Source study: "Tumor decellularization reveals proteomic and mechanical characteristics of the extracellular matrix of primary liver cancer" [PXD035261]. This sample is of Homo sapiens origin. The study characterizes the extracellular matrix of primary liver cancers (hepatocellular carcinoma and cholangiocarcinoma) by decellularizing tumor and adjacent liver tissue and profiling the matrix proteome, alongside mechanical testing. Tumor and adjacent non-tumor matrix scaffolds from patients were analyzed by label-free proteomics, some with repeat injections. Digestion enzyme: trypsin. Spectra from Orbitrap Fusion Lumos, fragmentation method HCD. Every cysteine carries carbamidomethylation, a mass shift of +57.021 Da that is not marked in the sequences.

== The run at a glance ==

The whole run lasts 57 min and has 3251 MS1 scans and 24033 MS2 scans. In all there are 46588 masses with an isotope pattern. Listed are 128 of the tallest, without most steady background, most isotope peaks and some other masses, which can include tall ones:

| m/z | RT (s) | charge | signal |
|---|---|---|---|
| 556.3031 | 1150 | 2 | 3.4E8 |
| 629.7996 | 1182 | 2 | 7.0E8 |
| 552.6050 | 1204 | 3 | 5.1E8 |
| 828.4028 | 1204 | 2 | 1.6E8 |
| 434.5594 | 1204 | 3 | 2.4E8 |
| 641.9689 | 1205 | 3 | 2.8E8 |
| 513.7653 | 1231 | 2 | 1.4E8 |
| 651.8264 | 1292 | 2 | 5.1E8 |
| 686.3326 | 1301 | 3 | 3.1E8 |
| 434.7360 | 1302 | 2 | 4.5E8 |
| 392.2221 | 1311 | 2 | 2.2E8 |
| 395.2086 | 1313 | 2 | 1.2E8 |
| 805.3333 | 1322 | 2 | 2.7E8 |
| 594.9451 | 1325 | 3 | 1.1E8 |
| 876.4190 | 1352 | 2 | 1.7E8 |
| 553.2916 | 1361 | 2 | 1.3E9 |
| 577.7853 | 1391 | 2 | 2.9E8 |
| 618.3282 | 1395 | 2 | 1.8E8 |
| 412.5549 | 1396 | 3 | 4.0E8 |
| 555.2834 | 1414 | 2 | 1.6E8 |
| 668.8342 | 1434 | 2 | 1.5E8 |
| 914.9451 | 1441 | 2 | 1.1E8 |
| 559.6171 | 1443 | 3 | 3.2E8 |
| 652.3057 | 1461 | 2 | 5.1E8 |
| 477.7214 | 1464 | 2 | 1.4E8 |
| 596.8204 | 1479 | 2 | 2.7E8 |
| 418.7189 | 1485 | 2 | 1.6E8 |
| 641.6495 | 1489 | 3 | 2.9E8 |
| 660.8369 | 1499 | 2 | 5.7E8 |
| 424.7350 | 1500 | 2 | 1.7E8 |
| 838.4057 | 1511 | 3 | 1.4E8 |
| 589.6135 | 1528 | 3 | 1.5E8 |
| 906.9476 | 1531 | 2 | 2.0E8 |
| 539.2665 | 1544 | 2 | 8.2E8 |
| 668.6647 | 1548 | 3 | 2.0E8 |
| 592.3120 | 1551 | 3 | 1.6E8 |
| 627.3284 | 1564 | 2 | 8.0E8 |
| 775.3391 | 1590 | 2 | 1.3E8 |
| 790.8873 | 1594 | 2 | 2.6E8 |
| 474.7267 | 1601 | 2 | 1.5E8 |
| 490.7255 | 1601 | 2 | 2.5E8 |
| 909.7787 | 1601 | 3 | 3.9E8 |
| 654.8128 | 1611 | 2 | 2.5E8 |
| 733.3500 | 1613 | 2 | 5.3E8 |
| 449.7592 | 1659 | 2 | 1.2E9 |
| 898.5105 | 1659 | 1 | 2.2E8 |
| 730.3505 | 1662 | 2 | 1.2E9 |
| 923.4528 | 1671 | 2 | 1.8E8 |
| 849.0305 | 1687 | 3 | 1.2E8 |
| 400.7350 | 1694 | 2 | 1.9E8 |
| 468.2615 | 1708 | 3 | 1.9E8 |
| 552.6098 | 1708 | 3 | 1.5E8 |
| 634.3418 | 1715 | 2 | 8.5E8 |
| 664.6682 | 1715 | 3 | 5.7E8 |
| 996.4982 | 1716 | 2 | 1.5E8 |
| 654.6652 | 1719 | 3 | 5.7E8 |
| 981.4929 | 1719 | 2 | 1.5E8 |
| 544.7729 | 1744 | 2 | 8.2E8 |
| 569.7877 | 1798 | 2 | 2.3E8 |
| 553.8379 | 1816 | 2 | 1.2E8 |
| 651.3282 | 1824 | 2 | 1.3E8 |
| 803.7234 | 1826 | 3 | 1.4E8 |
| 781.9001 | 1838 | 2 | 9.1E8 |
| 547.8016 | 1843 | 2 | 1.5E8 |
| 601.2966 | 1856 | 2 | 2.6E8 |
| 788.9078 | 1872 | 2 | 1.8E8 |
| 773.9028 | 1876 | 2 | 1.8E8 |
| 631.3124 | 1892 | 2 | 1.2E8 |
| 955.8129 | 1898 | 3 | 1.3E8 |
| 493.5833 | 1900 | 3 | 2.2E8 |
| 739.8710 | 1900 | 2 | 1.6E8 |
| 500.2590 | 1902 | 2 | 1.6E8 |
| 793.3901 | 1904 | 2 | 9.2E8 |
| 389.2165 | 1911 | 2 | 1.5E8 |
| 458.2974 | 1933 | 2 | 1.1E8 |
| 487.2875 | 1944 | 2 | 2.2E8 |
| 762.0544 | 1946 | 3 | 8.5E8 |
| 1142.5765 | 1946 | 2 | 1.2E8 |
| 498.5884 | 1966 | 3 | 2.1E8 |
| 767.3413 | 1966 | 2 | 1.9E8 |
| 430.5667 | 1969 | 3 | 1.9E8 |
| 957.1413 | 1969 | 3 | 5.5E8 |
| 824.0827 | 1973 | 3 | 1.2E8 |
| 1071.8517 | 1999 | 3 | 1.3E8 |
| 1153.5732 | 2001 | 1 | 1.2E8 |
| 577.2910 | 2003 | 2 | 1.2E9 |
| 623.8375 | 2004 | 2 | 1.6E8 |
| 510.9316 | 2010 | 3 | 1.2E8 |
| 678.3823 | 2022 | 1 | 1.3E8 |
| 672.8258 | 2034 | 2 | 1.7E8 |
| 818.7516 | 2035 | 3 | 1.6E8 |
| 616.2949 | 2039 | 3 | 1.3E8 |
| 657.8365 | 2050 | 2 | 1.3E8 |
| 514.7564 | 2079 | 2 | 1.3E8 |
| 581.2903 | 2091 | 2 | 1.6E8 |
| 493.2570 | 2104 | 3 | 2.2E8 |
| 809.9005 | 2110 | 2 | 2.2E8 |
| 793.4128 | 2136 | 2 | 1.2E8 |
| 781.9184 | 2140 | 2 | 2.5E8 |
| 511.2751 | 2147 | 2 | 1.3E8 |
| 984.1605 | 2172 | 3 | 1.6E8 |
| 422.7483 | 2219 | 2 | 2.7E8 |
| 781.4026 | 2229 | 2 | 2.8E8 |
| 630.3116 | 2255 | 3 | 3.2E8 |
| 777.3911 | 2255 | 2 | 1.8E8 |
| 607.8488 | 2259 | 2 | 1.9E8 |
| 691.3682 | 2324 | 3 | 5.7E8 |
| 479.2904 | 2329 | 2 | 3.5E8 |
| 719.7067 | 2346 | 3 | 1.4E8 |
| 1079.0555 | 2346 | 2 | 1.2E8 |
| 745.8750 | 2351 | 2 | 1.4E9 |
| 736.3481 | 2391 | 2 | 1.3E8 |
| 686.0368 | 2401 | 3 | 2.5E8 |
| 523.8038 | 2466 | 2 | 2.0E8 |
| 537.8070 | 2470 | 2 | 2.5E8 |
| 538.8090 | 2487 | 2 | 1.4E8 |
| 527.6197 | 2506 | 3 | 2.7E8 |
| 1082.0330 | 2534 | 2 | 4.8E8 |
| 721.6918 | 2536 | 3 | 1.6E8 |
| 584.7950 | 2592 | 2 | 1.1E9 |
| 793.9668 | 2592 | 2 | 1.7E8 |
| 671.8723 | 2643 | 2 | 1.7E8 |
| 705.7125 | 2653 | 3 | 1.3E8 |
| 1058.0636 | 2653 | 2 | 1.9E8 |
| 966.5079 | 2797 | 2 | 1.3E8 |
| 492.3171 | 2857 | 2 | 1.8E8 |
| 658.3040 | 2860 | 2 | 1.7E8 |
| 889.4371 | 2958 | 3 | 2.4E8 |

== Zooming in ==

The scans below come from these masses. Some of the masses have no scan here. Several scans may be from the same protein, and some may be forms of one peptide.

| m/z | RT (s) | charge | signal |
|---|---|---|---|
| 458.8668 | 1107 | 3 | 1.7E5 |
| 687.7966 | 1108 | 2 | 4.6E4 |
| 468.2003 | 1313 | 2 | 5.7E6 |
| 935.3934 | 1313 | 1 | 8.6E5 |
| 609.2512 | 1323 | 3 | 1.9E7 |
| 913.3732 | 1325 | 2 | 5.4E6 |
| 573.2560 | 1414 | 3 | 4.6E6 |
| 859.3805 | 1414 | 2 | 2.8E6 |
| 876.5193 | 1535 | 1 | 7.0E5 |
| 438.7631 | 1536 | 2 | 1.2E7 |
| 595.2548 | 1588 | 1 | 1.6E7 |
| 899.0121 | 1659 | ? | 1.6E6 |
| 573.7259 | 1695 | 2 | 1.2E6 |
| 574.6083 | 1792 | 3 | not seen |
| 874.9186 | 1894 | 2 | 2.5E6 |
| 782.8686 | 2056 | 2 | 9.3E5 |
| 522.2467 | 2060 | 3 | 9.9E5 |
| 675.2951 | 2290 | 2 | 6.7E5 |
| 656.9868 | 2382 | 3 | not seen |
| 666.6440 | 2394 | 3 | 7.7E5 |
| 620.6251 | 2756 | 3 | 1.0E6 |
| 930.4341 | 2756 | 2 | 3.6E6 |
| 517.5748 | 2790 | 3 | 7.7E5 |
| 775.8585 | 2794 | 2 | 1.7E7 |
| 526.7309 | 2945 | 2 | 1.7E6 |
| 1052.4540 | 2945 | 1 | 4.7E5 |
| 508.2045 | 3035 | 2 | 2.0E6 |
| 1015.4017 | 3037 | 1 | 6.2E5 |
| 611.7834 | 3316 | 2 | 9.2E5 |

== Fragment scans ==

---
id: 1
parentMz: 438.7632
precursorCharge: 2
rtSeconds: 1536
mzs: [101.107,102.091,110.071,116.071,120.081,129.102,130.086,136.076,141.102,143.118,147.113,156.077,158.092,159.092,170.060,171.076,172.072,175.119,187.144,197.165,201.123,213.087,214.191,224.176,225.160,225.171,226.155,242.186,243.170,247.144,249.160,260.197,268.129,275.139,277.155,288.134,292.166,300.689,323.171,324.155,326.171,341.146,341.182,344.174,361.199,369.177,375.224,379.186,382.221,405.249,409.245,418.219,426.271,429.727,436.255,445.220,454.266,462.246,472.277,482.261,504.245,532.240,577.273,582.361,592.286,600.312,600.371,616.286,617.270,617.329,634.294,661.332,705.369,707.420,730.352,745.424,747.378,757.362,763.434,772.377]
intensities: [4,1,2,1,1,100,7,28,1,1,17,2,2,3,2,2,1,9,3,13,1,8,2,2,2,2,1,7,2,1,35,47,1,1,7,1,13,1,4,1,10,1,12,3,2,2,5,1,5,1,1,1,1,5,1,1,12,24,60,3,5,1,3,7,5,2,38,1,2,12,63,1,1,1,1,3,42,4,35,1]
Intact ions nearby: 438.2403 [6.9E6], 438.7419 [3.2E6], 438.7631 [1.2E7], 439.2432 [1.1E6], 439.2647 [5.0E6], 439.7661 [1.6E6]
Candidates:
* IYKPDLK (almost certain)
Protein: Fibrillin-1 (FBN1, P35555)
Labelled peaks:
129.102: y1-H2O
472.277: y4
260.197: y2
600.371: y5
249.160: a2
763.434: y6
136.076: imm Y
147.113: y1
292.166: internal YK
617.329: b5
341.182: internal KPD
454.266: y4-H2O
326.171: internal PDL
213.087: internal PD
242.186: y2-H2O
582.361: y5-H2O
277.155: b2
130.086: y1-NH3
504.245: internal YKPD
382.221: y6²⁺
375.224: y3
101.107: imm K
745.424: y6-H2O
243.170: y2-NH3
226.155: internal KP
405.249: b3
300.689: y5²⁺

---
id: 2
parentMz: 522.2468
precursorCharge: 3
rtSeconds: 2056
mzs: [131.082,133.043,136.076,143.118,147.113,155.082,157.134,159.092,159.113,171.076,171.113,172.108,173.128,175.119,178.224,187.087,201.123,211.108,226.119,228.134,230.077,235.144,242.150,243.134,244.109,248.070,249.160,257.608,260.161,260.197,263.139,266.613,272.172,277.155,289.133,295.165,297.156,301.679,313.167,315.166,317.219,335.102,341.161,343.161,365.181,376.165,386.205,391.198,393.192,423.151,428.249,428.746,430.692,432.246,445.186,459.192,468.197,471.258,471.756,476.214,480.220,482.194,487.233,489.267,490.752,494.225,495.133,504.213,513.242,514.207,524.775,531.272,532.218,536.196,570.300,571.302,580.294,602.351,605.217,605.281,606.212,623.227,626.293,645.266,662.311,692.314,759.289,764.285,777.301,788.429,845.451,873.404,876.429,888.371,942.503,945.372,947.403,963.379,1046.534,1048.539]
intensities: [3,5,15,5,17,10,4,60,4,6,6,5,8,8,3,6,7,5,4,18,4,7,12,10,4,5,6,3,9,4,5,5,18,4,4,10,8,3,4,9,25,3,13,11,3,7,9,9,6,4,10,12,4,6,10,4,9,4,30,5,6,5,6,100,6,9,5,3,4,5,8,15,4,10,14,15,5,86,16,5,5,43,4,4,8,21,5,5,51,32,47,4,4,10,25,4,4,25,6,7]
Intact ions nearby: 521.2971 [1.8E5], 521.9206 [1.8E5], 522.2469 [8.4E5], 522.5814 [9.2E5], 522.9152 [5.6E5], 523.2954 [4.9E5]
Candidates:
* KCSCSPGWIGDGIK (almost certain)
Protein: Fibrillin-1 (FBN1, P35555)
Labelled peaks:
489.267: y5
602.351: y6
159.092: imm W
777.301: b7
845.451: y8
623.227: b5
788.429: y7
471.756: y9²⁺
963.379: b8
317.219: y3
942.503: y9
147.113: y1
605.217: b5-H2O
341.161: internal PGW
343.161: internal IGDG
536.196: b4
155.082: internal PG
386.205: y7-NH3²⁺
376.165: b3
432.246: y4
171.113: internal IG
482.194: b8²⁺
133.043: imm C(cam)
143.118: internal IG-CO
759.289: b7-H2O
248.070: internal CS
495.133: internal CSCS
260.197: y2
244.109: internal GW
626.293: internal PGWIGD
289.133: b2
945.372: b8-H2O
159.113: y3²⁺
230.077: internal GDG
471.258: y5-H2O
335.102: internal SCS
301.679: y6²⁺

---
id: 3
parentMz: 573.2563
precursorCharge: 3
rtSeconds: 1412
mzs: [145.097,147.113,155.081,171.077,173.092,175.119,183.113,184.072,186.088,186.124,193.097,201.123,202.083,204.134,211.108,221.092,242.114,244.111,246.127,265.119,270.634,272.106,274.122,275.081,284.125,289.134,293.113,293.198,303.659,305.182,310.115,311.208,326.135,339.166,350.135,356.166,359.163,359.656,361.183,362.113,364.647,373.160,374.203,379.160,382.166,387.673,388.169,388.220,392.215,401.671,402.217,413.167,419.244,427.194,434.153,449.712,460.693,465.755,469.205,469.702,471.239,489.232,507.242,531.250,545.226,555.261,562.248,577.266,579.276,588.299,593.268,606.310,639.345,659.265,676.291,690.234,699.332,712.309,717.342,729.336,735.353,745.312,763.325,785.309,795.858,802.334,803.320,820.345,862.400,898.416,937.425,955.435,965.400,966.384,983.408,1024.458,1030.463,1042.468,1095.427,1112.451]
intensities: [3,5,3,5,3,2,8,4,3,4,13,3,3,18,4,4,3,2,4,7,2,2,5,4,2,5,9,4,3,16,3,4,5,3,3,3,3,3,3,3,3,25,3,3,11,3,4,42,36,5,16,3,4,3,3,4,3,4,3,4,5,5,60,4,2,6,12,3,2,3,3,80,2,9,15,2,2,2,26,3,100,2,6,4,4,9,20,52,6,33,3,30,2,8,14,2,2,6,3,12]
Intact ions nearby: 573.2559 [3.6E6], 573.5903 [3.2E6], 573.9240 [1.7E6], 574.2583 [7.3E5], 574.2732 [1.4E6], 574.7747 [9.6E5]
Candidates:
* KCICNSGYEVDSTGK (almost certain)
Protein: Fibrillin-1 (FBN1, P35555)
Labelled peaks:
735.353: y7
606.310: y6
507.242: y5
820.345: b7
392.215: y4
898.416: y8
955.435: y9
717.342: y7-H2O
373.160: b6-H2O²⁺
803.320: b7-NH3
204.134: y2
402.217: b3
305.182: y3
676.291: b5
983.408: b8
193.097: b3-NH3²⁺
1112.451: b9
562.248: b4
382.166: b6²⁺
293.113: internal YE
802.334: b7-H2O
659.265: b5-NH3
966.384: b8-NH3
265.119: internal YE-CO
763.325: b6
1042.468: y10
289.134: b2
274.122: internal CI
489.232: y5-H2O
401.671: b7-H2O²⁺
147.113: y1
186.124: y2-H2O
221.092: internal GY
275.081: internal CN
449.712: y8²⁺
184.072: internal NS-H2O
246.127: internal CI-CO
1095.427: b9-NH3
434.153: internal CIC
588.299: y6-H2O
374.203: y4-H2O
362.113: internal CNS
202.083: internal NS
303.659: y6²⁺
937.425: y9-H2O
350.135: internal GYE
745.312: b6-H2O
545.226: b4-NH3
1024.458: y10-H2O
272.106: b2-NH3
965.400: b8-H2O

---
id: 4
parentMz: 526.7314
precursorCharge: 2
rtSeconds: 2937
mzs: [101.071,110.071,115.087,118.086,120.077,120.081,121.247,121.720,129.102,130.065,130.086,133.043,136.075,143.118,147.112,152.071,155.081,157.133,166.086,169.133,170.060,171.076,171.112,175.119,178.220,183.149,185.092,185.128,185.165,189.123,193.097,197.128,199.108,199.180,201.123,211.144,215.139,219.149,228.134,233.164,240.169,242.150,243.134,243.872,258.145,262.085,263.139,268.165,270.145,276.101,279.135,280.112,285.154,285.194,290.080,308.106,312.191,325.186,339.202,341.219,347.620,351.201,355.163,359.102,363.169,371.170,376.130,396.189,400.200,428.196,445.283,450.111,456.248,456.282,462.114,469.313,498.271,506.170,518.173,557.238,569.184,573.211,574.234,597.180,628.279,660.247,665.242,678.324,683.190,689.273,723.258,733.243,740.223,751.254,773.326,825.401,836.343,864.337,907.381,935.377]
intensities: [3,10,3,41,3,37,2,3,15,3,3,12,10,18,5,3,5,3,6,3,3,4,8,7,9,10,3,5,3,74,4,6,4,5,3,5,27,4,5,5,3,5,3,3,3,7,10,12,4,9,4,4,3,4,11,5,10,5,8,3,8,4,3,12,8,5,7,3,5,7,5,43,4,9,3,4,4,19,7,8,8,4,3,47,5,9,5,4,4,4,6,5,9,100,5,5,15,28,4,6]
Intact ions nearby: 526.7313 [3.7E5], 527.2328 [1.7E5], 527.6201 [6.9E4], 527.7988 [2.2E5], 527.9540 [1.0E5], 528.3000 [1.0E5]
Candidates:
* CECFPGLAV (almost certain)
Protein: Fibrillin-1 (FBN1, P35555)
Labelled peaks:
751.254: b6
189.123: y2
597.180: b4
450.111: b3
118.086: y1
120.081: imm F
864.337: b7
836.343: a7
133.043: a1
268.165: internal PGL
290.080: b2
456.282: y5
339.202: internal PGLA
171.112: y2-H2O
569.184: a4
262.085: a2
935.377: b8
723.258: a6
155.081: internal PG
185.128: internal LA
242.150: internal GLA
733.243: b6-H2O
308.106: internal CF
907.381: a8
280.112: internal CF-CO
341.219: y4-H2O
157.133: internal LA-CO

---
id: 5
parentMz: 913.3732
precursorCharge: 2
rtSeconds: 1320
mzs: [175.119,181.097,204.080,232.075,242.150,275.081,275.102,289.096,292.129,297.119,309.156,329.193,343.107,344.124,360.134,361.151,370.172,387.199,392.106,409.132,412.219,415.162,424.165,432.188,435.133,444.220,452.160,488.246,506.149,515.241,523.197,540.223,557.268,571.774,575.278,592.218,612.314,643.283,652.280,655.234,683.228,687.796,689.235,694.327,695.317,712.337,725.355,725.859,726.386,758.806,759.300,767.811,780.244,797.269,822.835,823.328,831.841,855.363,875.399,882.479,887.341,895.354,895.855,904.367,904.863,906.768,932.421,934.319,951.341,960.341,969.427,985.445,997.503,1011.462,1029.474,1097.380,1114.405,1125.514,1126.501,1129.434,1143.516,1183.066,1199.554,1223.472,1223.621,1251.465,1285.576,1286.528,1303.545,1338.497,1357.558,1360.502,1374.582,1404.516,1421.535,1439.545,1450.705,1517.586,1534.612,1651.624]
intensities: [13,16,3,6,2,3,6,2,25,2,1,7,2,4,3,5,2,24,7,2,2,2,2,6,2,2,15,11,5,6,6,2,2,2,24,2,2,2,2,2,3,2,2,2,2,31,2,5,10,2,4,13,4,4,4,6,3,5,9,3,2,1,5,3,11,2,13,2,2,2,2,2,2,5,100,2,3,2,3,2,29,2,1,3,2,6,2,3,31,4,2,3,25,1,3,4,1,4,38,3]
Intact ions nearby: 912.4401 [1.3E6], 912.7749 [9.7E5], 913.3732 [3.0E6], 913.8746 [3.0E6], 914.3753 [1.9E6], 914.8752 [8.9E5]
Candidates:
* YQCACNPGYHSTPDR (almost certain)
Protein: Fibrillin-1 (FBN1, P35555)
Labelled peaks:
1029.474: y9
1534.612: y13
712.337: y6
1303.545: y11
1143.516: y10
1374.582: y12
292.129: b2
387.199: y3
575.278: y5
452.160: b3
175.119: y1
767.811: y13²⁺
932.421: y8
488.246: y4
904.863: precursor-NH3²⁺
875.399: y7
392.106: internal CAC
823.328: y14-NH3²⁺
515.241: y9²⁺
432.188: internal NPGY
523.197: b4
1251.465: b10
275.102: b2-NH3
232.075: internal CA
506.149: internal CACN
1011.462: y9-H2O
797.269: b6
1439.545: b12
1338.497: b11
759.300: y13-NH3²⁺
780.244: b6-NH3
1517.586: y13-NH3
822.835: y14-H2O²⁺
904.367: precursor-H2O²⁺
1114.405: b9
683.228: b5
1651.624: b14
360.134: internal QCA
1286.528: y11-NH3
275.081: internal CN
1223.472: a10
831.841: y14²⁺
1421.535: b12-H2O
204.080: internal CA-CO
289.096: internal QC
1125.514: y10-H2O
652.280: y11²⁺
370.172: y3-NH3
643.283: internal PGYHST
1097.380: b9-NH3
934.319: b8-NH3
694.327: y6-H2O
951.341: b8
687.796: y12²⁺
1357.558: y12-NH3
557.268: y5-H2O
758.806: y13-H2O²⁺
424.165: a3
435.133: b3-NH3
695.317: y6-NH3
655.234: a5

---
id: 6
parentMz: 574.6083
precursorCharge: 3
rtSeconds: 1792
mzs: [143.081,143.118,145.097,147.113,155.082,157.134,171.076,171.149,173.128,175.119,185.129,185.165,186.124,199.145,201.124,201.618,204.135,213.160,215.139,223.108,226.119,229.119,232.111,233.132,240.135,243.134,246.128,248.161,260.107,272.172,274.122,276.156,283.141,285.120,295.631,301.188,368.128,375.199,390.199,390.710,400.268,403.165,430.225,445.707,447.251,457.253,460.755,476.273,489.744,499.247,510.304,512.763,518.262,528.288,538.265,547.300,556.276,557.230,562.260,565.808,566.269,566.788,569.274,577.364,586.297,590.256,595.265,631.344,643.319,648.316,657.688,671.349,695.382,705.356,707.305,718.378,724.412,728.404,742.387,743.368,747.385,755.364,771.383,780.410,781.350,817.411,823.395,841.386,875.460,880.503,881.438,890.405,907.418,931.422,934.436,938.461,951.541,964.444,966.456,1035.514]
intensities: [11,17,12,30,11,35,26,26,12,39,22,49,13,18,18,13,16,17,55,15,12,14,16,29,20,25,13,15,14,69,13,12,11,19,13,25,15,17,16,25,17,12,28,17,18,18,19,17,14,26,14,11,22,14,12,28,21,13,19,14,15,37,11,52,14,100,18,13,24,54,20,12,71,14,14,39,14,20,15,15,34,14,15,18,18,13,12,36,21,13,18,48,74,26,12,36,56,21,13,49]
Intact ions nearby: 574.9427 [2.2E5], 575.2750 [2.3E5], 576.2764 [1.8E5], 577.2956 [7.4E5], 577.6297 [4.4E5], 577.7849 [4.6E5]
Candidates:
* RCICPPGYSLQNEK (almost certain)
Protein: Fibrillin-1 (FBN1, P35555)
Labelled peaks:
590.256: b4
1035.514: y9
718.378: y6
566.788: y10²⁺
841.386: b7
938.461: y8
147.113: y1
430.225: b3
518.262: y4
562.260: a4
881.438: y7
390.199: y3
631.344: y5
295.631: b4²⁺
276.156: y2

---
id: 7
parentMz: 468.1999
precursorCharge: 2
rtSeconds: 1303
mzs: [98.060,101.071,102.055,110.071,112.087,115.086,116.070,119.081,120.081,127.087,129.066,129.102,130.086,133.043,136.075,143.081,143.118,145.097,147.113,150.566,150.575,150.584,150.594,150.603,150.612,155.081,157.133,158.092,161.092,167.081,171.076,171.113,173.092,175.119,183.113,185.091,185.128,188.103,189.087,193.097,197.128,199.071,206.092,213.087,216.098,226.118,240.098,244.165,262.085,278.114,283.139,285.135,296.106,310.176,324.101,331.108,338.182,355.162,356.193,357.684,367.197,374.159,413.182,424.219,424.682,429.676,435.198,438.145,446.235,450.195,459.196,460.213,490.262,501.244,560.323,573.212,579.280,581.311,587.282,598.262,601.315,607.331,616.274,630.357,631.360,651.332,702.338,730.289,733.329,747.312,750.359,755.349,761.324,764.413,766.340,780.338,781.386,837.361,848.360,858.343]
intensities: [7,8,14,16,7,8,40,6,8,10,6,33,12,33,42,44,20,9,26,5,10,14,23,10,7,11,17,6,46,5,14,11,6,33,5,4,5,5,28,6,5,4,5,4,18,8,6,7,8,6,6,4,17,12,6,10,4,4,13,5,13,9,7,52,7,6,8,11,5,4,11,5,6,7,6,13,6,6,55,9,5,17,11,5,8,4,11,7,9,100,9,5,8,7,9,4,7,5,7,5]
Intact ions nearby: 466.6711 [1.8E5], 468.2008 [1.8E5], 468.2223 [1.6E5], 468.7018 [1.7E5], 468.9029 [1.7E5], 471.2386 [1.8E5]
Candidates:
* STCYGGYK (almost certain)
Protein: Fibrillin-1 (FBN1, P35555)
Labelled peaks:
747.312: y6
587.282: y5
424.219: y4
161.092: a2
136.075: imm Y
133.043: imm C(cam)
129.102: y1-H2O
189.087: b2
147.113: y1
171.076: b2-H2O
367.197: y3
130.086: y1-NH3
310.176: y2
438.145: internal CYGG
459.196: precursor-H2O²⁺
331.108: b3-H2O
374.159: y6²⁺
730.289: y6-NH3
848.360: y7
424.682: y7²⁺
278.114: internal YGG

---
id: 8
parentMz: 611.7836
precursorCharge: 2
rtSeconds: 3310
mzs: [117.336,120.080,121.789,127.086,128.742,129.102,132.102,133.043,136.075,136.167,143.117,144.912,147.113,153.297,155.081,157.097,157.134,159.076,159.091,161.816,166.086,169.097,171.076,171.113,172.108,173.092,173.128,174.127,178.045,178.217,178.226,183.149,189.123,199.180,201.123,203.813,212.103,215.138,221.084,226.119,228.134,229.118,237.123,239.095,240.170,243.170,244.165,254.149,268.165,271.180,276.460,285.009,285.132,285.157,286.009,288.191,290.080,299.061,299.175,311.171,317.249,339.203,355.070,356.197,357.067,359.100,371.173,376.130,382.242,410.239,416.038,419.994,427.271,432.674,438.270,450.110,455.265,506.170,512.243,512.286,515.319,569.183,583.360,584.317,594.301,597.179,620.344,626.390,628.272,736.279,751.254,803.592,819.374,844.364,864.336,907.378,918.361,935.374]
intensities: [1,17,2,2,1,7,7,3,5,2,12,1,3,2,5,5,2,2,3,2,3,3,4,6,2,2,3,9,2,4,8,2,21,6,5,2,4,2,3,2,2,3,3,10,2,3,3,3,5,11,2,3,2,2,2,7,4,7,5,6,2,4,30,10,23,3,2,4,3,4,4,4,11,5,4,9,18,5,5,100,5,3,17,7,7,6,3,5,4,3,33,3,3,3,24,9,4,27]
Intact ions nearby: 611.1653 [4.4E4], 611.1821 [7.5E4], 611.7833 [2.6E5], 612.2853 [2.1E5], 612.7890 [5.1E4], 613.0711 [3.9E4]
Against scan 4, the neutral mass is about 170.10 Da heavier. Recurring here: that scan's b2, b3, b4, b6, b7 and b8. Shifted by that mass: scan 4's y1 to 288.191 (y3 here), y5 to 626.390 (y7 here).
Candidates:
* CECFPGLAVGL (almost certain)
Protein: Fibrillin-1 (FBN1, P35555)
Labelled peaks:
751.254: b6
935.374: b8
864.336: b7
189.123: y2
120.080: imm F
450.110: b3
907.378: a8
132.102: y1
288.191: y3
171.113: y2-H2O
597.179: b4
626.390: y7
268.165: internal PGL
339.203: internal PGLA
290.080: b2
438.270: internal PGLAV
133.043: a1
569.183: a4
228.134: internal AVG

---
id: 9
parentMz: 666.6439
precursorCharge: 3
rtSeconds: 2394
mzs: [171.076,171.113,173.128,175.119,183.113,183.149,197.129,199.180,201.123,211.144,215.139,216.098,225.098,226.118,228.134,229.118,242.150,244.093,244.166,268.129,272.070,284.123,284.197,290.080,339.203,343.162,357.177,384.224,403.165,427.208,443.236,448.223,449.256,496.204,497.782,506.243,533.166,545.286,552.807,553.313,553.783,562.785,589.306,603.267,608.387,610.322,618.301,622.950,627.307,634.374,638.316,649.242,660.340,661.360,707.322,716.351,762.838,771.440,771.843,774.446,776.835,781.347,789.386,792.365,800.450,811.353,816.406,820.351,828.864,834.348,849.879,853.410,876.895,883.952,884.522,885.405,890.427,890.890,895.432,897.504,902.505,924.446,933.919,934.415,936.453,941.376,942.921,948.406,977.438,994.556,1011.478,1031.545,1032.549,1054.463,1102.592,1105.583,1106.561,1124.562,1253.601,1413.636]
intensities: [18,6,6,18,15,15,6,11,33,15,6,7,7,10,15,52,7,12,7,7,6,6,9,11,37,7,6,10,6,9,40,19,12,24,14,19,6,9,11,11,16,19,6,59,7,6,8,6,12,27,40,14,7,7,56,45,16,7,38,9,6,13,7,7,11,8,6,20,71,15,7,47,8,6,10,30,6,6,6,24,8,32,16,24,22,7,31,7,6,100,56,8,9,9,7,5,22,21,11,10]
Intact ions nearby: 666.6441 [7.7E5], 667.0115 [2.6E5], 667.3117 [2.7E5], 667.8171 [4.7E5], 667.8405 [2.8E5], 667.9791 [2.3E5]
Candidates:
* IDINECELSAHLCPNGR (almost certain)
Protein: Fibrillin-1 (FBN1, P35555)
Labelled peaks:
828.864: y14²⁺
603.267: y5
707.322: y12²⁺
1011.478: y9
229.118: b2
853.410: y7
716.351: y6
443.236: y4
771.843: y13²⁺
201.123: a2
924.446: y8
942.921: y16²⁺
885.405: y15²⁺
934.415: y16-NH3²⁺
1106.561: y10-H2O
1124.562: y10
820.351: y14-NH3²⁺
506.243: y9²⁺
562.785: y10²⁺
175.119: y1
762.838: y13-H2O²⁺
553.783: y10-H2O²⁺
933.919: y16-H2O²⁺
228.134: internal IN
627.307: y11²⁺
244.093: internal NE
290.080: internal EC
1253.601: y11
1413.636: y12
427.208: y7²⁺
876.895: y15-NH3²⁺
618.301: y11-H2O²⁺
216.098: internal NE-CO
343.162: internal DIN
403.165: internal CEL
357.177: internal INE
533.166: internal NECE
272.070: internal EC-H2O

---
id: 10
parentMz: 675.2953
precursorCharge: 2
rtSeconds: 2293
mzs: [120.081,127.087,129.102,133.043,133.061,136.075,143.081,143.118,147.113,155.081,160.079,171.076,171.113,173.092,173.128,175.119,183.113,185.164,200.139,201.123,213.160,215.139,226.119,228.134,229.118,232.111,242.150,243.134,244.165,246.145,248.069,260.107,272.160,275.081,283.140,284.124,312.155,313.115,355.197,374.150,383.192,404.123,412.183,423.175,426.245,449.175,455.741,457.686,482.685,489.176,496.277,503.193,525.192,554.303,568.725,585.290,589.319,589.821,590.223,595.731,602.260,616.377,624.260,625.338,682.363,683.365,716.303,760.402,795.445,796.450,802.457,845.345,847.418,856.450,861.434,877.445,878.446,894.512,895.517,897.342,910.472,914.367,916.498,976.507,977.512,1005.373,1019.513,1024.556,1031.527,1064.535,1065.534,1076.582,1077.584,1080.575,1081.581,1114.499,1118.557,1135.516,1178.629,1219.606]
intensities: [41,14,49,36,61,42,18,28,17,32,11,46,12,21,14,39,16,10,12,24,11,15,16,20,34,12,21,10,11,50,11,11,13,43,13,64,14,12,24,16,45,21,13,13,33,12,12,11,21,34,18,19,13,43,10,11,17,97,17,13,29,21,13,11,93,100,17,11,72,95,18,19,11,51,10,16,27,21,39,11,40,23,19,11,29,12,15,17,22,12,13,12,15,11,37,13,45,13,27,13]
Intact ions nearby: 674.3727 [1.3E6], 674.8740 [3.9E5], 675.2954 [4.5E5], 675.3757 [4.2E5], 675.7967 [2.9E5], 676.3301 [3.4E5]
Candidates:
* NCVDINECVLN (highly likely)
Protein: Fibrillin-1 (FBN1, P35555)
Labelled peaks:
133.061: y1
246.145: y2
275.081: b2
133.043: imm C(cam)
489.176: b4
229.118: y2-NH3
602.260: b5
228.134: y2-H2O
845.345: b7
716.303: b6
374.150: b3
1005.373: b8

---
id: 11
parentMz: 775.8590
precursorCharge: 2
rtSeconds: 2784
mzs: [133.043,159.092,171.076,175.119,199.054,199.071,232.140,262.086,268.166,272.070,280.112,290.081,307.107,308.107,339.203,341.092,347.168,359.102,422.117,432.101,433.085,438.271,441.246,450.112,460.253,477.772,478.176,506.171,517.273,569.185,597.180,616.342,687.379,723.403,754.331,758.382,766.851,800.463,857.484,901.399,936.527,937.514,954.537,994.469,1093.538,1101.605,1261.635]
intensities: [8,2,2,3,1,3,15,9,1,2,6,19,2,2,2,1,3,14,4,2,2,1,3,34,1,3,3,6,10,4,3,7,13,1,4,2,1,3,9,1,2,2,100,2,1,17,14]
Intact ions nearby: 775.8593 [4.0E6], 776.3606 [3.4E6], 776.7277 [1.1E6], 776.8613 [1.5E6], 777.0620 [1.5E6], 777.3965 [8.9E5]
Relative to scan 8, this peptide measures about 328.15 Da heavier. Recurring here: that scan's b2, b3 and b4. Shifted by that mass: scan 8's y1 to 460.253 (y4 here), y2 to 517.273 (y5 here), y3 to 616.342 (y6 here), y7 to 954.537 (y10 here).
Candidates:
* CECFPGLAVGLDGR (almost certain)
Protein: Fibrillin-1 (FBN1, P35555)
Labelled peaks:
954.537: y10
450.112: b3
290.081: b2
1101.605: y11
232.140: y2
1261.635: y12
687.379: y7
517.273: y5
857.484: y9
262.086: a2
133.043: a1
616.342: y6
280.112: internal CF-CO
569.185: a4
422.117: a3
477.772: y10²⁺
347.168: y3
800.463: y8
175.119: y1
597.180: b4
272.070: b2-H2O
937.514: y10-NH3
339.203: internal PGLA
936.527: y10-H2O
308.107: internal CF
432.101: b3-H2O
268.166: internal PGL
766.851: precursor-H2O²⁺
438.271: internal PGLAV
460.253: y4

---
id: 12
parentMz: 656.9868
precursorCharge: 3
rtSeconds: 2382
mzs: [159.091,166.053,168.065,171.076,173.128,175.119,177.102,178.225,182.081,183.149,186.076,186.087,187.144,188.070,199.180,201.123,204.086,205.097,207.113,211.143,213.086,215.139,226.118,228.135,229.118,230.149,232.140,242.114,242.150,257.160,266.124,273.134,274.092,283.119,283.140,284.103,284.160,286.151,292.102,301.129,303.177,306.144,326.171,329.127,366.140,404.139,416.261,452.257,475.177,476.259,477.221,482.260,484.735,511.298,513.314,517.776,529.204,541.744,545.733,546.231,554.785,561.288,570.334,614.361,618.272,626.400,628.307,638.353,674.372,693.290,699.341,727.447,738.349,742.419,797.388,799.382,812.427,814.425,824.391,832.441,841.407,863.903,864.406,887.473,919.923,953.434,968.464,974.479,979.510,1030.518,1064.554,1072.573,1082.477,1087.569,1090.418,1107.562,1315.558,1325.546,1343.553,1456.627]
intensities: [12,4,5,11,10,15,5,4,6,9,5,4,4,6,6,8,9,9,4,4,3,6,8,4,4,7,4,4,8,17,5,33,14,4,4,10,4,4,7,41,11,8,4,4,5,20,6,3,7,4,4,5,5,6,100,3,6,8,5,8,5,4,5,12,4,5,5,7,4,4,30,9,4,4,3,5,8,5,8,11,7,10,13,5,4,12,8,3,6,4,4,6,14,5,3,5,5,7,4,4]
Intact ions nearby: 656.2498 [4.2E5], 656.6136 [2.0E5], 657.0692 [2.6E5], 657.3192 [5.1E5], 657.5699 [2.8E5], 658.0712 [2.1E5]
Candidates:
* FLRYEDEECTLPIAGR (almost certain)
Protein: Fibrillin-1 (FBN1, P35555)
Labelled peaks:
513.314: y5
257.160: y5²⁺
175.119: y1
1082.477: b8
953.434: b7
303.177: y3
727.447: y7
242.150: internal IAG
541.744: b8²⁺
824.391: b6
1325.546: b10-H2O
416.261: y4
887.473: y8
1315.558: a10
626.400: y6
1343.553: b10
286.151: y3-NH3
232.140: y2
1456.627: b11
477.221: b7²⁺

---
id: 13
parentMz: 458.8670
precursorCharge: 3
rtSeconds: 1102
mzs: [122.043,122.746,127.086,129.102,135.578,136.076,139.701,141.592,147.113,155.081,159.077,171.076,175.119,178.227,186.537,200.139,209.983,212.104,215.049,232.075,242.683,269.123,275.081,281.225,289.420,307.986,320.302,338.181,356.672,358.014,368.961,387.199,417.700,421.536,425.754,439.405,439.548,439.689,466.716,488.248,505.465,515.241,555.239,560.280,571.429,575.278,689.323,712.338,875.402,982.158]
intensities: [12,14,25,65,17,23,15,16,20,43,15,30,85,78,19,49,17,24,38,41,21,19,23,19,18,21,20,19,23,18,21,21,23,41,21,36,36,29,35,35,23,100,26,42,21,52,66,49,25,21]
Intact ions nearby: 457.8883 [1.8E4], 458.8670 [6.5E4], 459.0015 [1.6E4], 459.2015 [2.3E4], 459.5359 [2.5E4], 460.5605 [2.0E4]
Against scan 5, the neutral mass is about 451.15 Da lighter. The peaks in common include that scan's y1, y3, y4, y5, y6, y7 and y9²⁺. Moved by the same mass: scan 5's b5 to 232.075 (b2 here).
Candidates:
* ACNPGYHSTPDR (almost certain)
Protein: Fibrillin-1 (FBN1, P35555)
Labelled peaks:
515.241: y9²⁺
175.119: y1
575.278: y5
712.338: y6
232.075: b2
488.248: y4
466.716: y8²⁺
875.402: y7
356.672: y6²⁺
136.076: imm Y
387.199: y3
269.123: internal NPG

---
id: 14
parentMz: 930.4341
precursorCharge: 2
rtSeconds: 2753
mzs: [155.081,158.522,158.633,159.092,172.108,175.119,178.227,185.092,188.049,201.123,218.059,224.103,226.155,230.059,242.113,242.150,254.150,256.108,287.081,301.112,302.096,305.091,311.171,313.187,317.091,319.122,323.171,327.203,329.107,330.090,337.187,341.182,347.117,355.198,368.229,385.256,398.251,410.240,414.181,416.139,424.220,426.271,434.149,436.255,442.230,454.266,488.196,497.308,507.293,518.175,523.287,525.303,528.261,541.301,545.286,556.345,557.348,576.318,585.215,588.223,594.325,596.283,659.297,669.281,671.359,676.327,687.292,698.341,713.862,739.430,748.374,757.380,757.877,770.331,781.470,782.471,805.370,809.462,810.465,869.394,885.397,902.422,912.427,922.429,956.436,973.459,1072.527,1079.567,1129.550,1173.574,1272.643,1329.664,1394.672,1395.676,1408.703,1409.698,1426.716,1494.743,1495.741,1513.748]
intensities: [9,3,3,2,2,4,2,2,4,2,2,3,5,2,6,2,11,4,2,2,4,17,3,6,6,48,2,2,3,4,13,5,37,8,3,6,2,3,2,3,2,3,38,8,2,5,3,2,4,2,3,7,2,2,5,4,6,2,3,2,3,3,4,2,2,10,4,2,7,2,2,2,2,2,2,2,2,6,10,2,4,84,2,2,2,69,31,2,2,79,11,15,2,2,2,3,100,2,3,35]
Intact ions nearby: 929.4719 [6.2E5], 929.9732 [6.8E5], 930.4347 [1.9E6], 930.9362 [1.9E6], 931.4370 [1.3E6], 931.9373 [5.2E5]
Candidates:
* CWSPGVTVAPEMCPIR (almost certain)
Protein: Fibrillin-1 (FBN1, P35555)
Labelled peaks:
1426.716: y13
902.422: y7
1173.574: y10
973.459: y8
319.122: a2
434.149: b3
347.117: b2
1513.748: y14
1072.527: y9
1329.664: y12
254.150: internal PGV
1272.643: y11
676.327: y5
155.081: internal PG
355.198: internal PGVT
713.862: y13²⁺
525.303: internal PGVTVA
242.113: internal SPG
385.256: y3
341.182: internal SPGV
454.266: internal PGVTV
545.286: y4
885.397: y7-NH3
687.292: b6
175.119: y1
659.297: y5-NH3
416.139: b3-H2O
1495.741: y14-H2O
224.103: internal SPG-H2O
329.107: b2-H2O
1409.698: y13-NH3
368.229: y3-NH3
588.223: b5
201.123: internal VT
669.281: b6-H2O
805.370: y6
956.436: y8-NH3
748.374: y14-H2O²⁺
159.092: imm W
757.877: y14²⁺ iso1
185.092: internal SP
770.331: b7-H2O
518.175: internal PEMC
528.261: y4-NH3
1408.703: y13-H2O
869.394: b8-H2O
757.380: y14²⁺

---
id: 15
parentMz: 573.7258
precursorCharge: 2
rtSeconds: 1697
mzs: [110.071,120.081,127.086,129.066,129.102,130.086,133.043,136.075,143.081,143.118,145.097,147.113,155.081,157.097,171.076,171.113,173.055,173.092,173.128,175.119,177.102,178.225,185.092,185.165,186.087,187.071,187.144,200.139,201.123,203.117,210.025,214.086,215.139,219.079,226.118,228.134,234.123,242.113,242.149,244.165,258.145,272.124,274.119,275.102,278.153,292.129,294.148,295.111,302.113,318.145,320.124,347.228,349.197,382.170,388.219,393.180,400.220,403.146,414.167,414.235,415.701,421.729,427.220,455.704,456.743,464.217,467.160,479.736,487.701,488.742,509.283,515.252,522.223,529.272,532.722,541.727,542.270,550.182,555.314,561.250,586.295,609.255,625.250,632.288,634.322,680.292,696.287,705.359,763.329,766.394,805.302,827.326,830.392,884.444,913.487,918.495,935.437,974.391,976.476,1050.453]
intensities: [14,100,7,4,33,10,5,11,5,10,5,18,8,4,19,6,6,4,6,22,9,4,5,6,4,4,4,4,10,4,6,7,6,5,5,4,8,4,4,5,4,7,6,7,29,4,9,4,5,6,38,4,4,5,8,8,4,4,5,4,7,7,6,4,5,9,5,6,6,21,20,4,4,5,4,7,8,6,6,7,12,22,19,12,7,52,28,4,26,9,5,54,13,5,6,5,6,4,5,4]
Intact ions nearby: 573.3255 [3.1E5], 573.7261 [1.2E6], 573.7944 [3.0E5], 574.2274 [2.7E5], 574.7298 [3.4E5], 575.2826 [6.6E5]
Candidates:
* DGFM[Oxidation]ASEDMK (almost certain)
Protein: Fibrillin-1 (FBN1, P35555)
Labelled peaks:
120.081: imm F
827.326: y7
680.292: y6
320.124: b3
129.102: y1-H2O
278.153: y2
763.329: y7-CH4SO
609.255: y5
147.113: y1
130.086: y1-NH3
393.180: y3
541.727: precursor-CH4SO²⁺
173.055: b2
487.701: y8²⁺
382.170: y7-CH4SO²⁺
302.113: b3-H2O
467.160: b4
414.167: y7²⁺
805.302: b8-CH4SO
522.223: y4
455.704: y8-CH4SO²⁺
292.129: a3
403.146: internal ASED
974.391: y8

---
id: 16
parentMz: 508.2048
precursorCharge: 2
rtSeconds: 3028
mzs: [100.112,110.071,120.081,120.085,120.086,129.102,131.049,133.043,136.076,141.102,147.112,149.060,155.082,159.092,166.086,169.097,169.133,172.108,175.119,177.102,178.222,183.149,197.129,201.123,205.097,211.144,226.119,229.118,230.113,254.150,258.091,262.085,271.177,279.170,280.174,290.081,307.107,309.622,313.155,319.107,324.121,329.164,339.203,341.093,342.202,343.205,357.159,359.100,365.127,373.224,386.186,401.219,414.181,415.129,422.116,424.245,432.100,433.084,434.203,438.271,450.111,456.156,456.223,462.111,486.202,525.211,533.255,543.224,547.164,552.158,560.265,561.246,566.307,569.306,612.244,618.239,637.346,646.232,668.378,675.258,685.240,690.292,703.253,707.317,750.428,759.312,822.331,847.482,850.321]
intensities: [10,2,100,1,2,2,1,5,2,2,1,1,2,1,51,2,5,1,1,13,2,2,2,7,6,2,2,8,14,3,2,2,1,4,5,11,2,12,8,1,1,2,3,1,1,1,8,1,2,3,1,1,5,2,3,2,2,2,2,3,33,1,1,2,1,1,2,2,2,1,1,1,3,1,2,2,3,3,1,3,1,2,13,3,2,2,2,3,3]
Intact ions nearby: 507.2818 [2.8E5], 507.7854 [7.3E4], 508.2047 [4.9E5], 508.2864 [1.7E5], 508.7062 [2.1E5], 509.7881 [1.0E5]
Candidates:
* CECPVGFF (almost certain)
Protein: Fibrillin-1 (FBN1, P35555)
Labelled peaks:
120.081: imm F
166.086: y1
450.111: b3
703.253: b6
177.102: internal GF-CO
290.081: b2
357.159: internal CPV
313.155: y2
205.097: internal GF
133.043: a1
414.181: internal CPVG
169.133: internal PV-CO
646.232: b5
422.116: a3
850.321: b7
675.258: a6
254.150: internal PVG
197.129: internal PV
432.100: b3-H2O
618.239: a5
547.164: b4
822.331: a7
262.085: a2
258.091: internal CP
486.202: internal ECPV
401.219: internal PVGF
685.240: b6-H2O

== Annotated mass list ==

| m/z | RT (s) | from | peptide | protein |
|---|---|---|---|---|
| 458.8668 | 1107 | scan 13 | ACNPGYHSTPDR | FBN1 |
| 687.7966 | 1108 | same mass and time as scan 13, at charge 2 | ACNPGYHSTPDR | FBN1 |
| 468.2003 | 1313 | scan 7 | STCYGGYK | FBN1 |
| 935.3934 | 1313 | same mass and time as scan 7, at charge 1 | STCYGGYK | FBN1 |
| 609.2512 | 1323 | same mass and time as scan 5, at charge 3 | YQCACNPGYHSTPDR | FBN1 |
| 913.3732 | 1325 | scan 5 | YQCACNPGYHSTPDR | FBN1 |
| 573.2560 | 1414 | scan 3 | KCICNSGYEVDSTGK | FBN1 |
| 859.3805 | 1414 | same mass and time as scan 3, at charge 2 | KCICNSGYEVDSTGK | FBN1 |
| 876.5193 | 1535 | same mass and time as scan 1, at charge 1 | IYKPDLK | FBN1 |
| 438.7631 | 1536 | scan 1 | IYKPDLK | FBN1 |
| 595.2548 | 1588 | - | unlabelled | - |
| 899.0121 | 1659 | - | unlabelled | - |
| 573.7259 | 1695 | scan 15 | DGFM[Oxidation]ASEDMK | FBN1 |
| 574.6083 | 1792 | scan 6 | RCICPPGYSLQNEK | FBN1 |
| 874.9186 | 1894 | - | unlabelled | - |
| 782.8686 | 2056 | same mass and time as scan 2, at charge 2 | KCSCSPGWIGDGIK | FBN1 |
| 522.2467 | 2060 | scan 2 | KCSCSPGWIGDGIK | FBN1 |
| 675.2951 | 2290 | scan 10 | NCVDINECVLN | FBN1 |
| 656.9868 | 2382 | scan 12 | FLRYEDEECTLPIAGR | FBN1 |
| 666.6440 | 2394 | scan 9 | IDINECELSAHLCPNGR | FBN1 |
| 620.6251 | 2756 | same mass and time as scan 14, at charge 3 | CWSPGVTVAPEMCPIR | FBN1 |
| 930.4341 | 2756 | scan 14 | CWSPGVTVAPEMCPIR | FBN1 |
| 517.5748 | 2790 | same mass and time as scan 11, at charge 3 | CECFPGLAVGLDGR | FBN1 |
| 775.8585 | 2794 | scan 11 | CECFPGLAVGLDGR | FBN1 |
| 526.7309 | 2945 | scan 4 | CECFPGLAV | FBN1 |
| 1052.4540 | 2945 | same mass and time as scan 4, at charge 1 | CECFPGLAV | FBN1 |
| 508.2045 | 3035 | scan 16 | CECPVGFF | FBN1 |
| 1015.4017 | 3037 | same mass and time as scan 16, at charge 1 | CECPVGFF | FBN1 |
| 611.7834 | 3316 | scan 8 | CECFPGLAVGL | FBN1 |

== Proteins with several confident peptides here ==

- Scans 1, 2, 3, 4, 5, 6, 7, 8, 9, 10, 11, 12, 13, 14, 15 and 16: 16 peptides of Fibrillin-1 (FBN1, P35555). These scans cover residues 365-380, 637-650, 659-666, 747-772, 797-803, 959-974, 1154-1170, 1178-1192, 1267-1276, 1347-1360, 1791-1798 and 1997-2010 of its 2871 residues.